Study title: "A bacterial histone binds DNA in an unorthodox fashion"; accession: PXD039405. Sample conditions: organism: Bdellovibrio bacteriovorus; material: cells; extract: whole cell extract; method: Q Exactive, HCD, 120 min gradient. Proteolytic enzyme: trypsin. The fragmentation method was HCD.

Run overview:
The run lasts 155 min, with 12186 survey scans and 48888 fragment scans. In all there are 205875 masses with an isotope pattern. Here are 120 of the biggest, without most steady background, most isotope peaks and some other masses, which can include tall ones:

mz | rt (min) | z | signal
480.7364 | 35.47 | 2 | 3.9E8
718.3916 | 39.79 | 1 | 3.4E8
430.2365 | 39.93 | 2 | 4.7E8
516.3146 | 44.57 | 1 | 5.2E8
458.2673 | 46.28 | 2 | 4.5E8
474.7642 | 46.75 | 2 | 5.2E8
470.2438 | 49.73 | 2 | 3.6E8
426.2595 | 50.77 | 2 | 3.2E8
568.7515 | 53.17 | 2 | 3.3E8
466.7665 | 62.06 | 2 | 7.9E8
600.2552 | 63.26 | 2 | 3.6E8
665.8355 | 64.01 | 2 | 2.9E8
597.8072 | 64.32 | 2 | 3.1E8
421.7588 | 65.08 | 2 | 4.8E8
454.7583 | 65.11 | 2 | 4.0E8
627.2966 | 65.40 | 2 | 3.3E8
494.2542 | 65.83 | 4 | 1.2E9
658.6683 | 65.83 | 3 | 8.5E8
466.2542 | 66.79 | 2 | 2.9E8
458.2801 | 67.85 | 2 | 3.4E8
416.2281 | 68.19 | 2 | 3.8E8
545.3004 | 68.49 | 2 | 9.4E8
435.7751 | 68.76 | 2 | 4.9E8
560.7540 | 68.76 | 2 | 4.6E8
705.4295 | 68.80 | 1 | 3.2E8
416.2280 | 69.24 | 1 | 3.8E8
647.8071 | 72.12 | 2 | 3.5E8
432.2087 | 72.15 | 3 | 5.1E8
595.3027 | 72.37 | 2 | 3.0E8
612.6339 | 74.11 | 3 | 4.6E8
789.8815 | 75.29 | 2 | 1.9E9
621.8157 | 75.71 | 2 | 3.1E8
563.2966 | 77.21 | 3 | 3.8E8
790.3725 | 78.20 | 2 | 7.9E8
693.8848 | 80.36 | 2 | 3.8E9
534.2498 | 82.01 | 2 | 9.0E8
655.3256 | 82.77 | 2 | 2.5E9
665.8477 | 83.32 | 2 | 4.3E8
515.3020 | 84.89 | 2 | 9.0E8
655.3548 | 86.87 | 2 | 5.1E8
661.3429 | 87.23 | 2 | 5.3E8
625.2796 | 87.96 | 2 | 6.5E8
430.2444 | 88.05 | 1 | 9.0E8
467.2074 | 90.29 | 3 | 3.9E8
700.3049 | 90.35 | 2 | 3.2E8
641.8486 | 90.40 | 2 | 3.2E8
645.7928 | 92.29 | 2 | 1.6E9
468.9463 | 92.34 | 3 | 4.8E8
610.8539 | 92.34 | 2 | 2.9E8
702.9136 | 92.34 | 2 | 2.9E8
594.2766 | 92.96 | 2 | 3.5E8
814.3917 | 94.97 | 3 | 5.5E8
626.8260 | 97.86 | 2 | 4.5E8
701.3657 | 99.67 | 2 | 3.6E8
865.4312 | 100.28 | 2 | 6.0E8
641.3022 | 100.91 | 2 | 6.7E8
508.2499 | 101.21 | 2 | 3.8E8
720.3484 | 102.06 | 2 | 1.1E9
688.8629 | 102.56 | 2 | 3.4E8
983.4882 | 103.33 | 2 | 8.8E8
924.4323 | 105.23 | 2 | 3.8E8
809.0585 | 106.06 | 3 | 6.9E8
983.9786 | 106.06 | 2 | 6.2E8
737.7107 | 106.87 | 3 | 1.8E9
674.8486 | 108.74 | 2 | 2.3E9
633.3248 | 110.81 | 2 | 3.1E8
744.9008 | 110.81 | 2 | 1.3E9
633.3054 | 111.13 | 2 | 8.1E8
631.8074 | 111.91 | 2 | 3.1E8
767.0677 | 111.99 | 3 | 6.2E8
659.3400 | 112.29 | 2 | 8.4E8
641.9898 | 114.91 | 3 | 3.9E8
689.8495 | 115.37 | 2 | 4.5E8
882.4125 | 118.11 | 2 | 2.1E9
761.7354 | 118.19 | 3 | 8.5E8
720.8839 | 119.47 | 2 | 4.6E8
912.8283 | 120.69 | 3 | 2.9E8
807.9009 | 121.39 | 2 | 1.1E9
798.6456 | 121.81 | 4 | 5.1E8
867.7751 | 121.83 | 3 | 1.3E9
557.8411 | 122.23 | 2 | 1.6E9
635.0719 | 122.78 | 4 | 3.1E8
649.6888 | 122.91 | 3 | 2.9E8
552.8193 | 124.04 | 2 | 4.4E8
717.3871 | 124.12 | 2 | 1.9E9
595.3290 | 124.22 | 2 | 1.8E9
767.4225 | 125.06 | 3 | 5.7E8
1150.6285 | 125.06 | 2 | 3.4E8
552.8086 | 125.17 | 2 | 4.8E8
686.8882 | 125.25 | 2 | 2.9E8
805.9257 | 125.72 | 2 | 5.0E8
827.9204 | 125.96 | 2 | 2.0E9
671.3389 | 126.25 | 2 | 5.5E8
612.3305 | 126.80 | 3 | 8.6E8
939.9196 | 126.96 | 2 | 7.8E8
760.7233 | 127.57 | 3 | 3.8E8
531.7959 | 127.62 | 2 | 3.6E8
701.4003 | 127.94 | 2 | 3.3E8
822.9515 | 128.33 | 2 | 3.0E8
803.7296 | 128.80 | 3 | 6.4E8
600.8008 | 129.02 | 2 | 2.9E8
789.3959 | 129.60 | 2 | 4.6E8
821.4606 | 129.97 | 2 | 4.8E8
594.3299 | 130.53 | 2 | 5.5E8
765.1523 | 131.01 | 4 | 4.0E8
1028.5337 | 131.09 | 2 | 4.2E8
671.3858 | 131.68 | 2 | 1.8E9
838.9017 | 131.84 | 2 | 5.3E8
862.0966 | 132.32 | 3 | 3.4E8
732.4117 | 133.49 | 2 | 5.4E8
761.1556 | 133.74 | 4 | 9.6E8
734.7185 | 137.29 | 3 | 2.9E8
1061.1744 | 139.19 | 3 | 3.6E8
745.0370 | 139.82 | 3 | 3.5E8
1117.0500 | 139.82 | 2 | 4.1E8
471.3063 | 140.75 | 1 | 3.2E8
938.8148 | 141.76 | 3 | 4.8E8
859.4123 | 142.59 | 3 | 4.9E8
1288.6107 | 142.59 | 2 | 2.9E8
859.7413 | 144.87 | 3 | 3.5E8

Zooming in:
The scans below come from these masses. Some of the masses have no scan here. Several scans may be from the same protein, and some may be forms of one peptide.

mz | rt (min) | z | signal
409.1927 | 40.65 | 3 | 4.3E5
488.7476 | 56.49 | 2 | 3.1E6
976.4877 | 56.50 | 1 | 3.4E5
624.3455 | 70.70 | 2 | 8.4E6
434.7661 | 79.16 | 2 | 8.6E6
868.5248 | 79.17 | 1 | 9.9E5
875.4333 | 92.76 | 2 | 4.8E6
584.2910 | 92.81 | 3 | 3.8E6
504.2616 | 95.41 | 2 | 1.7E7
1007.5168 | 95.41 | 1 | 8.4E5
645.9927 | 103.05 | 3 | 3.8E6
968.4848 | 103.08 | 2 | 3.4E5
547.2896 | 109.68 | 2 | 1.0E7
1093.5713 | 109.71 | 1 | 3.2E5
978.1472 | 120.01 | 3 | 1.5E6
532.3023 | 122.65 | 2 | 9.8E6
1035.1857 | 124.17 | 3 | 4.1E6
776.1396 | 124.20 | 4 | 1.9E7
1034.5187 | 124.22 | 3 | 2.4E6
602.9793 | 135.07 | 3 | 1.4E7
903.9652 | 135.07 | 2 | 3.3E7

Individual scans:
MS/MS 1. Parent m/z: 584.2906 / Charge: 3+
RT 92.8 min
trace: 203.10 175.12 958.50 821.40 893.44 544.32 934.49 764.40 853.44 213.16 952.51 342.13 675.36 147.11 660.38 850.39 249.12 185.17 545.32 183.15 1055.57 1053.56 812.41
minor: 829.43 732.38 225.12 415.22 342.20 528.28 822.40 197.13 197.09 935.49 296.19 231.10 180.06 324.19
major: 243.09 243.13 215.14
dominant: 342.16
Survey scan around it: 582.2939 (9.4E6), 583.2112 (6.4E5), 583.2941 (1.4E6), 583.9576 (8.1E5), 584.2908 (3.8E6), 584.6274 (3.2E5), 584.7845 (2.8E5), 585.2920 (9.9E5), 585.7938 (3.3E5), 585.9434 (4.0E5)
Call: IGVYTSGGDAPGMNAAIR via the M+1 peak
Confidence in the match: 90%
Lower-ranked matches: none in contention
Ions assigned: {"y1+": 175.12, "y8++": 415.22, "y5+": 544.32, "y6+": 675.36, "y7+": 732.38, "y8-NH3+": 812.41, "y8+": 829.43, "b9+": 850.39}

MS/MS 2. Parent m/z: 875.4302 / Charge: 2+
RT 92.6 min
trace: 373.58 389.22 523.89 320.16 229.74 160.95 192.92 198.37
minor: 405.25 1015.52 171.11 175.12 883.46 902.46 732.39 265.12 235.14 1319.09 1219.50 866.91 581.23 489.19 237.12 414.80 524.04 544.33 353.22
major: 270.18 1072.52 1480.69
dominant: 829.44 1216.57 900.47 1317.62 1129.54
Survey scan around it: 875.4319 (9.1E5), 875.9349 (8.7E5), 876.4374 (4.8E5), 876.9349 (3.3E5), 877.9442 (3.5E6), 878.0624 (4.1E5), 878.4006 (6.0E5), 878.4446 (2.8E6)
Call: IGVYTSGGDAPGMNAAIR
Confidence in the match: 99%
Lower-ranked matches: none in contention
Ions assigned: {"b2+": 171.11, "y1+": 175.12, "internal YT-CO": 237.12, "internal YT": 265.12, "b3+": 270.18, "internal GVY": 320.16, "y5+": 544.33, "y7+": 732.39, "y8+": 829.44, "prec-NH3++": 866.91, "y9-NH3+": 883.46, "y9+": 900.47, "y10+": 1015.52, "y11+": 1072.52, "y12+": 1129.54, "y13+": 1216.57, "y14+": 1317.62, "y15+": 1480.69}

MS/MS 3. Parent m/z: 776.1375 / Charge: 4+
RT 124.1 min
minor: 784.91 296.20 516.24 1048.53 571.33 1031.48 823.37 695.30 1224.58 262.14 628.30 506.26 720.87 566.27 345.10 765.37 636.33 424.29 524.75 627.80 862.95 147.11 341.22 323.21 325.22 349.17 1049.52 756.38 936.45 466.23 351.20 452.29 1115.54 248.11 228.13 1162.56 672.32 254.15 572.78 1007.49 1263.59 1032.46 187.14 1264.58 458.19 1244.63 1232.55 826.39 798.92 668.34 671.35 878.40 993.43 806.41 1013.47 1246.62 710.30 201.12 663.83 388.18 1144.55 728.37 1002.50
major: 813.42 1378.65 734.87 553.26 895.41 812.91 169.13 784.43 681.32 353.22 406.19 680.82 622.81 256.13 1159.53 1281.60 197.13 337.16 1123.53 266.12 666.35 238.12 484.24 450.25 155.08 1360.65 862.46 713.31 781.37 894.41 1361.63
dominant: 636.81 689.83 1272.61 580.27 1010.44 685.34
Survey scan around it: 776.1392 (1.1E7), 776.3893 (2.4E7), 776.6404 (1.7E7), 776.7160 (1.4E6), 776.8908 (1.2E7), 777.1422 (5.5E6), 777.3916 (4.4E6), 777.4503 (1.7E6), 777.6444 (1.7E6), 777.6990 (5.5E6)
Call: GAHALWEEHQIPVVGVPGTIDNDIFGSDK
Confidence in the match: 99%
Lower-ranked matches: none in contention
Ions assigned: {"y1+": 147.11, "internal PG": 155.08, "internal PV-CO": 169.13, "internal PV": 197.13, "internal PGT-H2O": 238.12, "b3-H2O+": 248.11, "internal GVP": 254.15, "internal PGT": 256.13, "y2+": 262.14, "b3+": 266.12, "internal PVV": 296.20, "b4+": 337.16, "internal DND": 345.10, "y3+": 349.17, "internal PVVG": 353.22, "y4-H2O+": 388.18, "y4+": 406.19, "b5+": 450.25, "internal PVVGV": 452.29, "internal IDND": 458.19, "internal PGTID": 484.24, "b9++": 516.24, "y5+": 553.26, "b10++": 580.27, "b11-H2O++": 627.80, "b11-NH3++": 628.30, "b6+": 636.33, "b11++": 636.81, "y6+": 666.35, "y13-H2O++": 680.82, "y13-H2O++ M+1": 681.32, "b12++": 685.34, "y13++": 689.83, "b13++": 734.87, "b7+": 765.37, "y7+": 781.37, "b15++": 812.91, "b15++ M+1": 813.42, "b8+": 894.41, "y8+": 895.41, "y9+": 1010.44, "b9-H2O+": 1013.47, "b9+": 1031.48, "y10+": 1123.53, "b10+": 1159.53, "y11+": 1224.58, "y12-H2O+": 1263.59, "y12-NH3+": 1264.58, "b11+": 1272.61, "y12+": 1281.60, "y13-H2O+": 1360.65, "y13-NH3+": 1361.63, "y13+": 1378.65}

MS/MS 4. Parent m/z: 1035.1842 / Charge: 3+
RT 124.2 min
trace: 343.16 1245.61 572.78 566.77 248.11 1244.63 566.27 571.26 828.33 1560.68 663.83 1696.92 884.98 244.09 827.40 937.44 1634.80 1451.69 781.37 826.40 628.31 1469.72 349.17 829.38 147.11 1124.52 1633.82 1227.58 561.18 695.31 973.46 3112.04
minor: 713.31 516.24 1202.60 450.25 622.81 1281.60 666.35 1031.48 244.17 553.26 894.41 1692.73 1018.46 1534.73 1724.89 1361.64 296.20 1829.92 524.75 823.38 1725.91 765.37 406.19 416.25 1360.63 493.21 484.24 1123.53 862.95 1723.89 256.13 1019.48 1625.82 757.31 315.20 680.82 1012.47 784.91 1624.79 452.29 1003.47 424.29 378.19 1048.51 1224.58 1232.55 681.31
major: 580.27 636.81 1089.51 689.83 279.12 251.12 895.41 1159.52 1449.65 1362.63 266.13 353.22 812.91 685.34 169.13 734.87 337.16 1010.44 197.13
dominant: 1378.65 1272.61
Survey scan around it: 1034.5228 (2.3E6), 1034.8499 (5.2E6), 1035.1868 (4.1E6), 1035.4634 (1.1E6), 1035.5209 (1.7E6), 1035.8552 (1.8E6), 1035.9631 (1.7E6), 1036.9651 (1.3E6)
Call: GAHALWEEHQIPVVGVPGTIDNDIFGSDK via the M+2 peak
Confidence in the match: 99%
Lower-ranked matches: none in contention
Ions assigned: {"y1+": 147.11, "internal PV-CO": 169.13, "internal PV": 197.13, "b3-H2O+": 248.11, "internal PGT": 256.13, "b3+": 266.13, "internal PVV": 296.20, "b4+": 337.16, "internal IDN": 343.16, "y3+": 349.17, "internal PVVG": 353.22, "y4+": 406.19, "b5+": 450.25, "internal PVVGV": 452.29, "internal PGTID": 484.24, "b9++": 516.24, "y5+": 553.26, "b10-H2O++": 571.26, "b10++": 580.27, "b11-NH3++": 628.31, "b11++": 636.81, "y6+": 666.35, "y13-H2O++": 680.82, "y13-NH3++": 681.31, "b12++": 685.34, "y13++": 689.83, "b13++": 734.87, "b7+": 765.37, "y7+": 781.37, "b15++": 812.91, "b8+": 894.41, "y8+": 895.41, "a9+": 1003.47, "y9+": 1010.44, "b9+": 1031.48, "y10+": 1123.53, "b10+": 1159.52, "y11+": 1224.58, "b11+": 1272.61, "y12+": 1281.60, "y13-H2O+": 1360.63, "y13-NH3+": 1361.64, "y13-NH3+ M+1": 1362.63, "y13+": 1378.65, "b13-NH3+": 1451.69, "b28-NH3++": 1469.72, "y15+": 1534.73, "y16+": 1633.82, "b16+": 1723.89, "b16+ M+1": 1724.89, "y18+": 1829.92}

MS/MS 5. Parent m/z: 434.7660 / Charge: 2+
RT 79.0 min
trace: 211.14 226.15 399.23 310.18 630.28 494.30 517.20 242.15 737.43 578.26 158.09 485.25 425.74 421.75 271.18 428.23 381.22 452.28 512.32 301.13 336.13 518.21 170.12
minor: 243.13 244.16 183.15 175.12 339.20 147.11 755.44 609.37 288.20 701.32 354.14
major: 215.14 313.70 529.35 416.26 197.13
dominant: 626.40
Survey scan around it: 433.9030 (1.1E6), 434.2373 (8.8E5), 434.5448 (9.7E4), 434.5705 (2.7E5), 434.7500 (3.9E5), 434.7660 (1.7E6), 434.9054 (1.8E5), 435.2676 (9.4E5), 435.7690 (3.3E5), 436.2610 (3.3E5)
Call: IEPLQLR
Confidence in the match: 99%
Lower-ranked matches: none in contention
Ions assigned: {"y1-NH3+": 158.09, "y1+": 175.12, "internal PL-CO": 183.15, "internal PL": 211.14, "a2+": 215.14, "internal LQ": 242.15, "b2+": 243.13, "y2-NH3+": 271.18, "y2+": 288.20, "y5++": 313.70, "internal PLQ": 339.20, "y3-NH3+": 399.23, "y3+": 416.26, "internal PLQL": 452.28, "y4-NH3+": 512.32, "y4+": 529.35, "y5-NH3+": 609.37, "y5+": 626.40, "y6-H2O+": 737.43, "y6+": 755.44}

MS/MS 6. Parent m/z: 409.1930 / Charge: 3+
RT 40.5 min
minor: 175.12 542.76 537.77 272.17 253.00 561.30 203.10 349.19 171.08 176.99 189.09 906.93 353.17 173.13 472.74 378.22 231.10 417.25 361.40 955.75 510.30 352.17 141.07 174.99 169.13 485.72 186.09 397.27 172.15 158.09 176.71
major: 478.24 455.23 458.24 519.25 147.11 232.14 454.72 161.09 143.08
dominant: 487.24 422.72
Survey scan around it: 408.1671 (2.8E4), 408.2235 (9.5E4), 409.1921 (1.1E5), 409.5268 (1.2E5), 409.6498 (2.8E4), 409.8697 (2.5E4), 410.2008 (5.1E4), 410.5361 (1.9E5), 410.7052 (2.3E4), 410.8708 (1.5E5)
Call: STEFM[Oxidation]RPEGR
Confidence in the match: 99%
Lower-ranked matches: none in contention
Ions assigned: {"y1-NH3+": 158.09, "a2+": 161.09, "b2-H2O+": 171.08, "y1+": 175.12, "b2+": 189.09, "y2+": 232.14, "y7-CH4SO++": 422.72, "y7++": 454.72, "y4+": 458.24, "y8-CH4SO++": 487.24, "y8++": 519.25}

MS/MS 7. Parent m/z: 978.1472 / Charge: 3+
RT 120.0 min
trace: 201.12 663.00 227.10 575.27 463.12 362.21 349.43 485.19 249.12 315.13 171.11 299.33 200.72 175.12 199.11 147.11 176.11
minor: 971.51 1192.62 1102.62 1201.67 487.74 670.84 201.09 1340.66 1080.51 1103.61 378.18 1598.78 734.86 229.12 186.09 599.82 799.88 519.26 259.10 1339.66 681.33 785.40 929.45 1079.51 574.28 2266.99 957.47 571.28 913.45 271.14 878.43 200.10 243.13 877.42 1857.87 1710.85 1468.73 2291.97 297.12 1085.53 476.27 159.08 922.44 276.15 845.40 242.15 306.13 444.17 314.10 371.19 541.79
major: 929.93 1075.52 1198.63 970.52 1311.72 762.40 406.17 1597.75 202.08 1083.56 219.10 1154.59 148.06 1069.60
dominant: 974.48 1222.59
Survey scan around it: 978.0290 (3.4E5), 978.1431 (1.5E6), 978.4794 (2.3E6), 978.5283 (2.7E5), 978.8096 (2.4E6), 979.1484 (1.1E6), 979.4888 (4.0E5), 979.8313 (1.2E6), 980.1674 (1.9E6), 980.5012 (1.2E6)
Call: NSGFIASHVGLAGGAEEIFTPDANTTVEK
Confidence in the match: 90%
Lower-ranked matches: NSGFIASHVGLAGGAEEIFTPEGNTTVEK - 5%
Ions assigned, assuming the first: {"y1+": 147.11, "internal AS": 159.08, "internal GL": 171.11, "internal AN": 186.09, "internal TP": 199.11, "internal AE": 201.09, "internal TV": 201.12, "b2+": 202.08, "internal VE": 229.12, "internal GLA": 242.15, "internal EI": 243.13, "internal FT": 249.12, "y2+": 276.15, "internal GGAE": 315.13, "a4+": 378.18, "b4+": 406.17, "y4+": 476.27, "y9++": 487.74, "b5+": 519.26, "b16++": 734.86, "y7+": 762.40, "y8+": 877.42, "y8+ M+1": 878.43, "b9+": 913.45, "b19++": 929.45, "y9+": 974.48, "y10+": 1075.52, "b11+": 1083.56, "b12+": 1154.59, "y11+": 1222.59, "b15+": 1339.66, "b15+ M+1": 1340.66, "b16+": 1468.73, "b17+": 1597.75, "b18+": 1710.85}

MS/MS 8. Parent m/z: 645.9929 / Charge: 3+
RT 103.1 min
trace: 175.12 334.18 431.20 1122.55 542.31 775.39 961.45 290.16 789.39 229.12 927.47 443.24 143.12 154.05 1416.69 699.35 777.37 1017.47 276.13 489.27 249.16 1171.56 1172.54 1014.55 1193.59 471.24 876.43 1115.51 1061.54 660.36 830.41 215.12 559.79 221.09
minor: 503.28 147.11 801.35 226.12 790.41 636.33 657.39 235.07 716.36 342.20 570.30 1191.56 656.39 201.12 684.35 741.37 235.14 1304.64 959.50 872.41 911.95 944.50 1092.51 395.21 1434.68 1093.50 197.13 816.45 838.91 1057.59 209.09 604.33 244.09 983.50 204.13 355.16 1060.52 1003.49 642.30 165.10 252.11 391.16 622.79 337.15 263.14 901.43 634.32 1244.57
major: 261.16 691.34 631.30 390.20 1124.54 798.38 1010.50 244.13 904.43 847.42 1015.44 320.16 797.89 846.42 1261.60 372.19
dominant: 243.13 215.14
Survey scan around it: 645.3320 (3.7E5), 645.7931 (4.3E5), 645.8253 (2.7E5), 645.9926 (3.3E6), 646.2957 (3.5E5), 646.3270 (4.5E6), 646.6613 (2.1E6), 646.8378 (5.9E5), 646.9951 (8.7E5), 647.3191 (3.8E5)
Call: LEVYGIHNGYVGMIENK
Confidence in the match: 99%
Lower-ranked matches: none in contention
Ions assigned: {"y1+": 147.11, "internal EV-CO": 201.12, "a2+": 215.14, "internal YG": 221.09, "internal EV": 229.12, "internal VY-CO": 235.14, "b2+": 243.13, "internal EN": 244.09, "internal HN": 252.11, "y2+": 261.16, "internal VY": 263.14, "internal VYG": 320.16, "internal YGI": 334.18, "b3+": 342.20, "y3-H2O+": 372.19, "y3+": 390.20, "internal GMIE": 431.20, "internal YGIH": 471.24, "y4+": 503.28, "y11-NH3++": 622.79, "y11++": 631.30, "y5+": 634.32, "y6+": 691.34, "y13++": 716.36, "y7+": 790.41, "y14++": 797.89, "y14++ M+1": 798.38, "y15-NH3++": 838.91, "y15++": 847.42, "y16++": 911.95, "b9+": 983.50, "y9+": 1010.50, "y10+": 1124.54, "y11-NH3+": 1244.57, "y11+": 1261.60}

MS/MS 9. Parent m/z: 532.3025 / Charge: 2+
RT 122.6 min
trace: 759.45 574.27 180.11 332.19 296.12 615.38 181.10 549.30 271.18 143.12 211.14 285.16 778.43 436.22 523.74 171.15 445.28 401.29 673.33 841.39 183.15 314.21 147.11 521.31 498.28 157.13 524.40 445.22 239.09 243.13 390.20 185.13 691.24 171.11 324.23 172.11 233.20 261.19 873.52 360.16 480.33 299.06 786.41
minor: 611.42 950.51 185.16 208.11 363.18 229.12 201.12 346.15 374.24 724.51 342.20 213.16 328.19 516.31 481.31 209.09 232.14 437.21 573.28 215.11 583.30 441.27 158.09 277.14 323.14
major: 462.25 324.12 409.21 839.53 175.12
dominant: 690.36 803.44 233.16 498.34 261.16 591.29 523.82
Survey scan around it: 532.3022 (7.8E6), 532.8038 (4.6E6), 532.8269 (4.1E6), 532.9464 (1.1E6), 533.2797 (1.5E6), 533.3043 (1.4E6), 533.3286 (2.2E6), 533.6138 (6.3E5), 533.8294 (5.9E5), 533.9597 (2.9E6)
Call: LFIVEVMGR
Confidence in the match: 99%
Lower-ranked matches: none in contention
Ions assigned: {"y1-NH3+": 158.09, "y1+": 175.12, "internal IV-CO": 185.16, "internal VE-CO": 201.12, "internal IV": 213.16, "y2-NH3+": 215.11, "internal VE": 229.12, "y2+": 232.14, "a2+": 233.16, "b2+": 261.16, "internal VEV": 328.19, "internal IVE": 342.20, "y3-NH3+": 346.15, "internal EVM": 360.16, "y3+": 363.18, "b3+": 374.24, "internal IVEV": 441.27, "y4-NH3+": 445.22, "y4+": 462.25, "y5-H2O+": 573.28, "y5+": 591.29, "y6-NH3+": 673.33, "y6+": 690.36, "y7-NH3+": 786.41, "y7+": 803.44, "y8+": 950.51}
Probably co-isolated: QPDLIPLLR (2+), giving y3+ 401.29, y4+ 498.34, y5+ 611.42, y6+ 724.51, y7+ 839.53

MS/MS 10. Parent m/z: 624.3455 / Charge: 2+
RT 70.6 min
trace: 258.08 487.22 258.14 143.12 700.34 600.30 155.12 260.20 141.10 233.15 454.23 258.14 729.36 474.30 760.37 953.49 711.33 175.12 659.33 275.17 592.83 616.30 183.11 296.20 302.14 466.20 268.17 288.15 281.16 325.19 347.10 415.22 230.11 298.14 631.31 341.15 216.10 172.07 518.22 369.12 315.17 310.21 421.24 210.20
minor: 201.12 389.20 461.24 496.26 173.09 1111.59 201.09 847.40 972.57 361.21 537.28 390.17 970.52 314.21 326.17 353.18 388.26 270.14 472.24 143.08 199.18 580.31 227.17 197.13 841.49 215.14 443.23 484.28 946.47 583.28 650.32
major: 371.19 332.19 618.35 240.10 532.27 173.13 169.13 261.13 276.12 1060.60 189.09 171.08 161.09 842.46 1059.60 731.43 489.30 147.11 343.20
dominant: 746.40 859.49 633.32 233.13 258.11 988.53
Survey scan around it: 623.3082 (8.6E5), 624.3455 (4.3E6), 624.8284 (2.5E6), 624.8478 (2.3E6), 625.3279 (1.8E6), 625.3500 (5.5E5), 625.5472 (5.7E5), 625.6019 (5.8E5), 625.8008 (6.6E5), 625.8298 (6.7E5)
Call: TSSIIITAEGQK
Confidence in the match: 65%
Lower-ranked matches: TSSILITAEGQK - 30%
Ions assigned, assuming the first: {"y1+": 147.11, "a2+": 161.09, "b2-H2O+": 171.08, "internal TA": 173.09, "internal SI-CO": 173.13, "internal SI-H2O": 183.11, "b2+": 189.09, "internal IT-H2O": 197.13, "internal II-CO": 199.18, "internal AE": 201.09, "internal SI": 201.12, "internal IT": 215.14, "internal II": 227.17, "b3-H2O+": 258.11, "y2-NH3+": 258.14, "internal SSI-H2O": 270.14, "y2+": 275.17, "b3+": 276.12, "internal SSI": 288.15, "internal SII-H2O": 296.20, "internal TAE": 302.14, "internal SII": 314.21, "y3-NH3+": 315.17, "y3+": 332.19, "a4+": 361.21, "b4-H2O+": 371.19, "b4+": 389.20, "internal ITAE": 415.22, "y8-H2O++": 421.24, "y4-H2O+": 443.23, "y4+": 461.24, "b5-H2O+": 484.28, "y5+": 532.27, "y6+": 633.32, "y7+": 746.40, "y8-NH3+": 842.46, "y8+": 859.49, "y9+": 972.57, "y10+": 1059.60, "y10+ M+1": 1060.60}

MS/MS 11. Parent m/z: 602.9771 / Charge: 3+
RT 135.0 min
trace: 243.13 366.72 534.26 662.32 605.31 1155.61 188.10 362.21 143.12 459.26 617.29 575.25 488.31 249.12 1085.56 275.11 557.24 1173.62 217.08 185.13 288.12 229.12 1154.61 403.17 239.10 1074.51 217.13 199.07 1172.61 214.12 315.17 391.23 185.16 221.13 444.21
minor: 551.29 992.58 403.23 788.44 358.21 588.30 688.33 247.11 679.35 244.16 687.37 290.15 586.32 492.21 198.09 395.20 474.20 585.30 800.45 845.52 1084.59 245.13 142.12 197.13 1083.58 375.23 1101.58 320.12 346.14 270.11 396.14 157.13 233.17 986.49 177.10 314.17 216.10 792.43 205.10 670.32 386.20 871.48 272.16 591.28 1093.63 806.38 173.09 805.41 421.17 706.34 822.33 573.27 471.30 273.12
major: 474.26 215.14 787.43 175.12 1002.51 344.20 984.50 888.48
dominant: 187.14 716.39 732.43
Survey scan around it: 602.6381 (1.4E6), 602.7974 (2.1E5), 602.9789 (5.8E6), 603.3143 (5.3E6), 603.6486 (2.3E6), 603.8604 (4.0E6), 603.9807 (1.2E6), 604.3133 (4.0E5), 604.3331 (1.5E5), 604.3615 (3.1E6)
Call: TIGFDTAVNTALEAIDR
Confidence in the match: 99%
Lower-ranked matches: none in contention
Ions assigned: {"internal AL-CO": 157.13, "internal TA": 173.09, "y1+": 175.12, "internal GF-CO": 177.10, "internal AL": 185.13, "a2+": 187.14, "internal NT-CO": 188.10, "b2-H2O+": 197.13, "internal NT-H2O": 198.09, "internal DT-H2O": 199.07, "internal GF": 205.10, "internal VN": 214.12, "b2+": 215.14, "internal NT": 216.10, "internal DT": 217.08, "internal ID": 229.12, "internal LE": 243.13, "a3+": 244.16, "internal DTA-H2O": 270.11, "b3+": 272.16, "y2-NH3+": 273.12, "internal DTA": 288.12, "y2+": 290.15, "internal ALE": 314.17, "internal VNT": 315.17, "internal GFD": 320.12, "y3-NH3+": 386.20, "y3+": 403.23, "internal GFDT": 421.17, "y4+": 474.26, "b5+": 534.26, "y10++": 551.29, "y5-H2O+": 585.30, "b6-H2O+": 617.29, "b7-H2O+": 688.33, "b7+": 706.34, "y6+": 716.39, "y7+": 787.43, "b8+": 805.41, "y8+": 888.48, "y9-H2O+": 984.50, "y9+": 1002.51, "b11-NH3+": 1074.51, "y10-H2O+": 1083.58, "y10-H2O+ M+1": 1084.59, "y10+": 1101.58, "y11-H2O+": 1154.61, "y11-NH3+": 1155.61, "y11+": 1172.61}

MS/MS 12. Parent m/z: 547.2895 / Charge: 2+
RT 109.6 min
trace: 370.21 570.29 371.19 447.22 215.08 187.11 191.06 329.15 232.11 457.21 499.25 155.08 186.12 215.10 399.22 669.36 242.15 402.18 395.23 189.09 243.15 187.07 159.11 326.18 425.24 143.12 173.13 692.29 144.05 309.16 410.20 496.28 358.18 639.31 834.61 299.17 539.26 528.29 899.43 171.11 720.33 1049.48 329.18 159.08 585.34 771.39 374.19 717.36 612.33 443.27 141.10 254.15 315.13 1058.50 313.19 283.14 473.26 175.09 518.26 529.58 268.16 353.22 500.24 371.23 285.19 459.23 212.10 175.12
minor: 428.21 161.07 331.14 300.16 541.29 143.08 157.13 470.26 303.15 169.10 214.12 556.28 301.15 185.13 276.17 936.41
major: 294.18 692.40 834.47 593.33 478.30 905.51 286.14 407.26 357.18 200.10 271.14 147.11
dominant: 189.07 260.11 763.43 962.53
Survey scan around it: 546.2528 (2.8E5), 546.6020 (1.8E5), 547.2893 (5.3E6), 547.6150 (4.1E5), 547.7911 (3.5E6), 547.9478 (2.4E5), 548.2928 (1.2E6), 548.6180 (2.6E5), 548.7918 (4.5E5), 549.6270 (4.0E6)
Call: MGAAAVDALFK
Confidence in the match: 99%
Lower-ranked matches: none in contention
Ions assigned: {"internal AA": 143.08, "internal AV-CO": 143.12, "y1+": 147.11, "internal AL-CO": 157.13, "internal DA-CO": 159.08, "a2+": 161.07, "internal AV": 171.11, "internal AL": 185.13, "internal DA": 187.07, "internal VD-CO": 187.11, "b2+": 189.07, "internal GAA": 200.10, "internal AAA": 214.12, "internal VD": 215.10, "a3+": 232.11, "internal AAV": 242.15, "b3+": 260.11, "internal GAAA": 271.14, "y2-H2O+": 276.17, "y2+": 294.18, "internal DAL": 300.16, "a4+": 303.15, "internal AAAV": 313.19, "b4+": 331.14, "internal AAVD": 357.18, "a5+": 374.19, "internal VDAL": 399.22, "b5+": 402.18, "y3+": 407.26, "internal DALF": 447.22, "y4+": 478.30, "y5+": 593.33, "y6+": 692.40, "y7+": 763.43, "y8+": 834.47, "y9+": 905.51, "y10+": 962.53}

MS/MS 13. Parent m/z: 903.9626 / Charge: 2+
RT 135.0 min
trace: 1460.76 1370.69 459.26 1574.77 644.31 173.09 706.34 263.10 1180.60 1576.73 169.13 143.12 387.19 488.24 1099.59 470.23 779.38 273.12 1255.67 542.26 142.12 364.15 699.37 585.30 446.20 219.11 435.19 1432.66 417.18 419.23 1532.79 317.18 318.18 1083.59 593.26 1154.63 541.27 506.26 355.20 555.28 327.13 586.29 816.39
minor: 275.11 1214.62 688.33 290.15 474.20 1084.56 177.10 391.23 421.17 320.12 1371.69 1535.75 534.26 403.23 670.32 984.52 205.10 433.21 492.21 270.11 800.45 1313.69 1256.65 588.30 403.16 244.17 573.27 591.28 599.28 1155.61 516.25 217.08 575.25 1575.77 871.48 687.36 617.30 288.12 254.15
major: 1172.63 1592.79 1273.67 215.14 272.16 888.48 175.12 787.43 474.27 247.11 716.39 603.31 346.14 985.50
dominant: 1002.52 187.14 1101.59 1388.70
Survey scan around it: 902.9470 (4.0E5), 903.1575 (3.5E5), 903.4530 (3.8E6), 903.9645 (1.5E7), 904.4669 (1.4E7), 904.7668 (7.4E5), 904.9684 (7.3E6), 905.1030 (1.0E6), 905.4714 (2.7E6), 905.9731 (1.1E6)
The same neutral mass as scan 11, in a different charge state and at about the same time. Recurring here: scan 11's y3+, y4+, y6+, y7+, y8+, y9+, y10+ and y11+.
Call: TIGFDTAVNTALEAIDR
Confidence in the match: 99%
Lower-ranked matches: none in contention
Ions assigned: {"internal TA": 173.09, "y1+": 175.12, "internal GF-CO": 177.10, "a2+": 187.14, "internal GF": 205.10, "b2+": 215.14, "internal DT": 217.08, "a3+": 244.17, "b3-H2O+": 254.15, "internal FD": 263.10, "internal DTA-H2O": 270.11, "b3+": 272.16, "y2-NH3+": 273.12, "internal DTA": 288.12, "y2+": 290.15, "internal IGF": 318.18, "internal GFD": 320.12, "internal FDT-H2O": 346.14, "internal FDT": 364.15, "a4+": 391.23, "y3+": 403.23, "b4+": 419.23, "internal GFDT": 421.17, "internal IGFD": 433.21, "internal FDTA": 435.19, "y4+": 474.27, "b5-H2O+": 516.25, "b5+": 534.26, "y5-H2O+": 585.30, "y5-NH3+": 586.29, "y5+": 603.31, "b6-H2O+": 617.30, "b7-H2O+": 688.33, "y6-NH3+": 699.37, "b7+": 706.34, "y6+": 716.39, "y7+": 787.43, "y8+": 888.48, "y9-H2O+": 984.52, "y9-NH3+": 985.50, "y9+": 1002.52, "y10-H2O+": 1083.59, "y10-NH3+": 1084.56, "y10+": 1101.59, "y11-NH3+": 1155.61, "y11+": 1172.63, "y12-H2O+": 1255.67, "y12-NH3+": 1256.65, "y12+": 1273.67, "y13-H2O+": 1370.69, "y13-NH3+": 1371.69, "y13+": 1388.70, "y15-H2O+": 1574.77, "y15-NH3+": 1575.77, "y15+": 1592.79}

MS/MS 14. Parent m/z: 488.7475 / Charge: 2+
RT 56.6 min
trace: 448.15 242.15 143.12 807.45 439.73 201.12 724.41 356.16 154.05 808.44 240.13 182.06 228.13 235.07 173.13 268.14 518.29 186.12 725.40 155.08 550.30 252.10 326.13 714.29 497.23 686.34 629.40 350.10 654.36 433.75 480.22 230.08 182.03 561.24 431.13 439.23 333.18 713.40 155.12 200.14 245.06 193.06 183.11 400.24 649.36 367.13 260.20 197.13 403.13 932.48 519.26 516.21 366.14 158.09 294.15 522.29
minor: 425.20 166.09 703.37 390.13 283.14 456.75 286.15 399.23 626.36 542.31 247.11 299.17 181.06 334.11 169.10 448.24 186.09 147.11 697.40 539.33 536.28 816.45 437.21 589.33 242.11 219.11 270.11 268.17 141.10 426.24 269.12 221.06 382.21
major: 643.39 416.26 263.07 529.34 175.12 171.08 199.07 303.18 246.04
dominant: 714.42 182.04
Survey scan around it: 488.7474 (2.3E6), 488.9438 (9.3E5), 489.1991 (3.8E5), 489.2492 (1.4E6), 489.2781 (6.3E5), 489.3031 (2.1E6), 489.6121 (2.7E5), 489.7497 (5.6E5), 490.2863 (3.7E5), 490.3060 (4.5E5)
Call: DM[Oxidation]ANIIQR
Confidence in the match: 99%
Lower-ranked matches: none in contention
Ions assigned: {"y1-NH3+": 158.09, "y1+": 175.12, "internal AN": 186.09, "b2-CH4SO+": 199.07, "internal NI-CO": 200.14, "internal NI": 228.13, "internal IQ": 242.15, "b2-H2O+": 245.06, "b2+": 263.07, "b3-CH4SO+": 270.11, "y2-NH3+": 286.15, "internal ANI": 299.17, "y2+": 303.18, "b3+": 334.11, "y3-NH3+": 399.23, "y3+": 416.26, "b4-NH3+": 431.13, "b4+": 448.15, "prec-CH4SO++": 456.75, "b5-CH4SO+": 497.23, "y4+": 529.34, "b5+": 561.24, "y5-NH3+": 626.36, "y5+": 643.39, "y6-NH3+": 697.40, "y6+": 714.42}

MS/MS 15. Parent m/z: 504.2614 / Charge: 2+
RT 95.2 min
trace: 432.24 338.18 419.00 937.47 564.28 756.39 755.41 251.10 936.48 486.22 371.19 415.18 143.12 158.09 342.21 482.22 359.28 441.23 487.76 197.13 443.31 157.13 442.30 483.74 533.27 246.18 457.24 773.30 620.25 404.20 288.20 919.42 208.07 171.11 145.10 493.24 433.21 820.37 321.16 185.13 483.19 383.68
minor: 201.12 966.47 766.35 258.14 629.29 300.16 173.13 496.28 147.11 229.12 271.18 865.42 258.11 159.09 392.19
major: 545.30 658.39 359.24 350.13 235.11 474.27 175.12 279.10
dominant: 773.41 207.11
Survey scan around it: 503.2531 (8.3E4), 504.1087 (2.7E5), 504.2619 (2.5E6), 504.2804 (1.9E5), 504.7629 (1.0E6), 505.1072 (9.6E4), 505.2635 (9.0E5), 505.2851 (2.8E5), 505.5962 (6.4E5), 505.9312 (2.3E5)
Call: AYDLADAIR
Confidence in the match: 99%
Lower-ranked matches: none in contention
Ions assigned: {"internal LA-CO": 157.13, "y1-NH3+": 158.09, "y1+": 175.12, "internal LA": 185.13, "internal DL-CO": 201.12, "a2+": 207.11, "internal DL": 229.12, "b2+": 235.11, "internal YD-CO": 251.10, "internal ADA": 258.11, "y2-NH3+": 271.18, "internal YD": 279.10, "y2+": 288.20, "internal DLA": 300.16, "y3-NH3+": 342.21, "b3+": 350.13, "y3+": 359.24, "internal LADA": 371.19, "internal DLAD": 415.18, "y4-NH3+": 457.24, "y4+": 474.27, "y5+": 545.30, "y6+": 658.39, "y7-H2O+": 755.41, "y7-NH3+": 756.39, "y7+": 773.41, "y8+": 936.48, "y8+ M+1": 937.47}

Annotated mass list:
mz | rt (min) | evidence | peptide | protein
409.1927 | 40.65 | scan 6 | STEFM[Oxidation]RPEGR | pfkA
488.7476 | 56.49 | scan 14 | DM[Oxidation]ANIIQR | pfkA
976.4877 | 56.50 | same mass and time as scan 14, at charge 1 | DM[Oxidation]ANIIQR | pfkA
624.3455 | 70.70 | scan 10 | TSSIIITAEGQK (I or L uncertain) | pfkA
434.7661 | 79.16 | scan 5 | IEPLQLR | pfkA
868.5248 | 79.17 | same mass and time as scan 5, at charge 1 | IEPLQLR | pfkA
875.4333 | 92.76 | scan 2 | IGVYTSGGDAPGMNAAIR | pfkA
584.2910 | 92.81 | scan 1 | IGVYTSGGDAPGMNAAIR via the M+1 peak | pfkA
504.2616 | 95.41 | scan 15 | AYDLADAIR | pfkA
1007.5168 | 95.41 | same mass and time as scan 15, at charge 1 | AYDLADAIR | pfkA
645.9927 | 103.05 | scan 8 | LEVYGIHNGYVGMIENK | pfkA
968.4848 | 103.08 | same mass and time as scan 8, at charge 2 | LEVYGIHNGYVGMIENK | pfkA
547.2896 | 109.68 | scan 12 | MGAAAVDALFK | pfkA
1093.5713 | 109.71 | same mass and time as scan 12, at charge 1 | MGAAAVDALFK | pfkA
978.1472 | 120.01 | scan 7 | NSGFIASHVGLAGGAEEIFTPDANTTVEK | pfkA
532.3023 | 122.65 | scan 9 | LFIVEVMGR | pfkA
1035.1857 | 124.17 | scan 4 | GAHALWEEHQIPVVGVPGTIDNDIFGSDK via the M+2 peak | pfkA
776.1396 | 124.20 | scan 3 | GAHALWEEHQIPVVGVPGTIDNDIFGSDK | pfkA
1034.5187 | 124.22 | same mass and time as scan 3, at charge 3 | GAHALWEEHQIPVVGVPGTIDNDIFGSDK | pfkA
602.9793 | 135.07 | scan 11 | TIGFDTAVNTALEAIDR | pfkA
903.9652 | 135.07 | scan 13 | TIGFDTAVNTALEAIDR | pfkA

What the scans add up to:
- Scans 1, 2, 3, 4, 5, 6, 7, 8, 9, 10, 11, 12, 13, 14 and 15: 12 peptides of ATP-dependent 6-phosphofructokinase (pfkA, Q6MI00). These scans cover residues 11-28, 39-70, 80-89, 115-160, 171-208, 222-233, 237-245 and 277-287 of its 329 residues.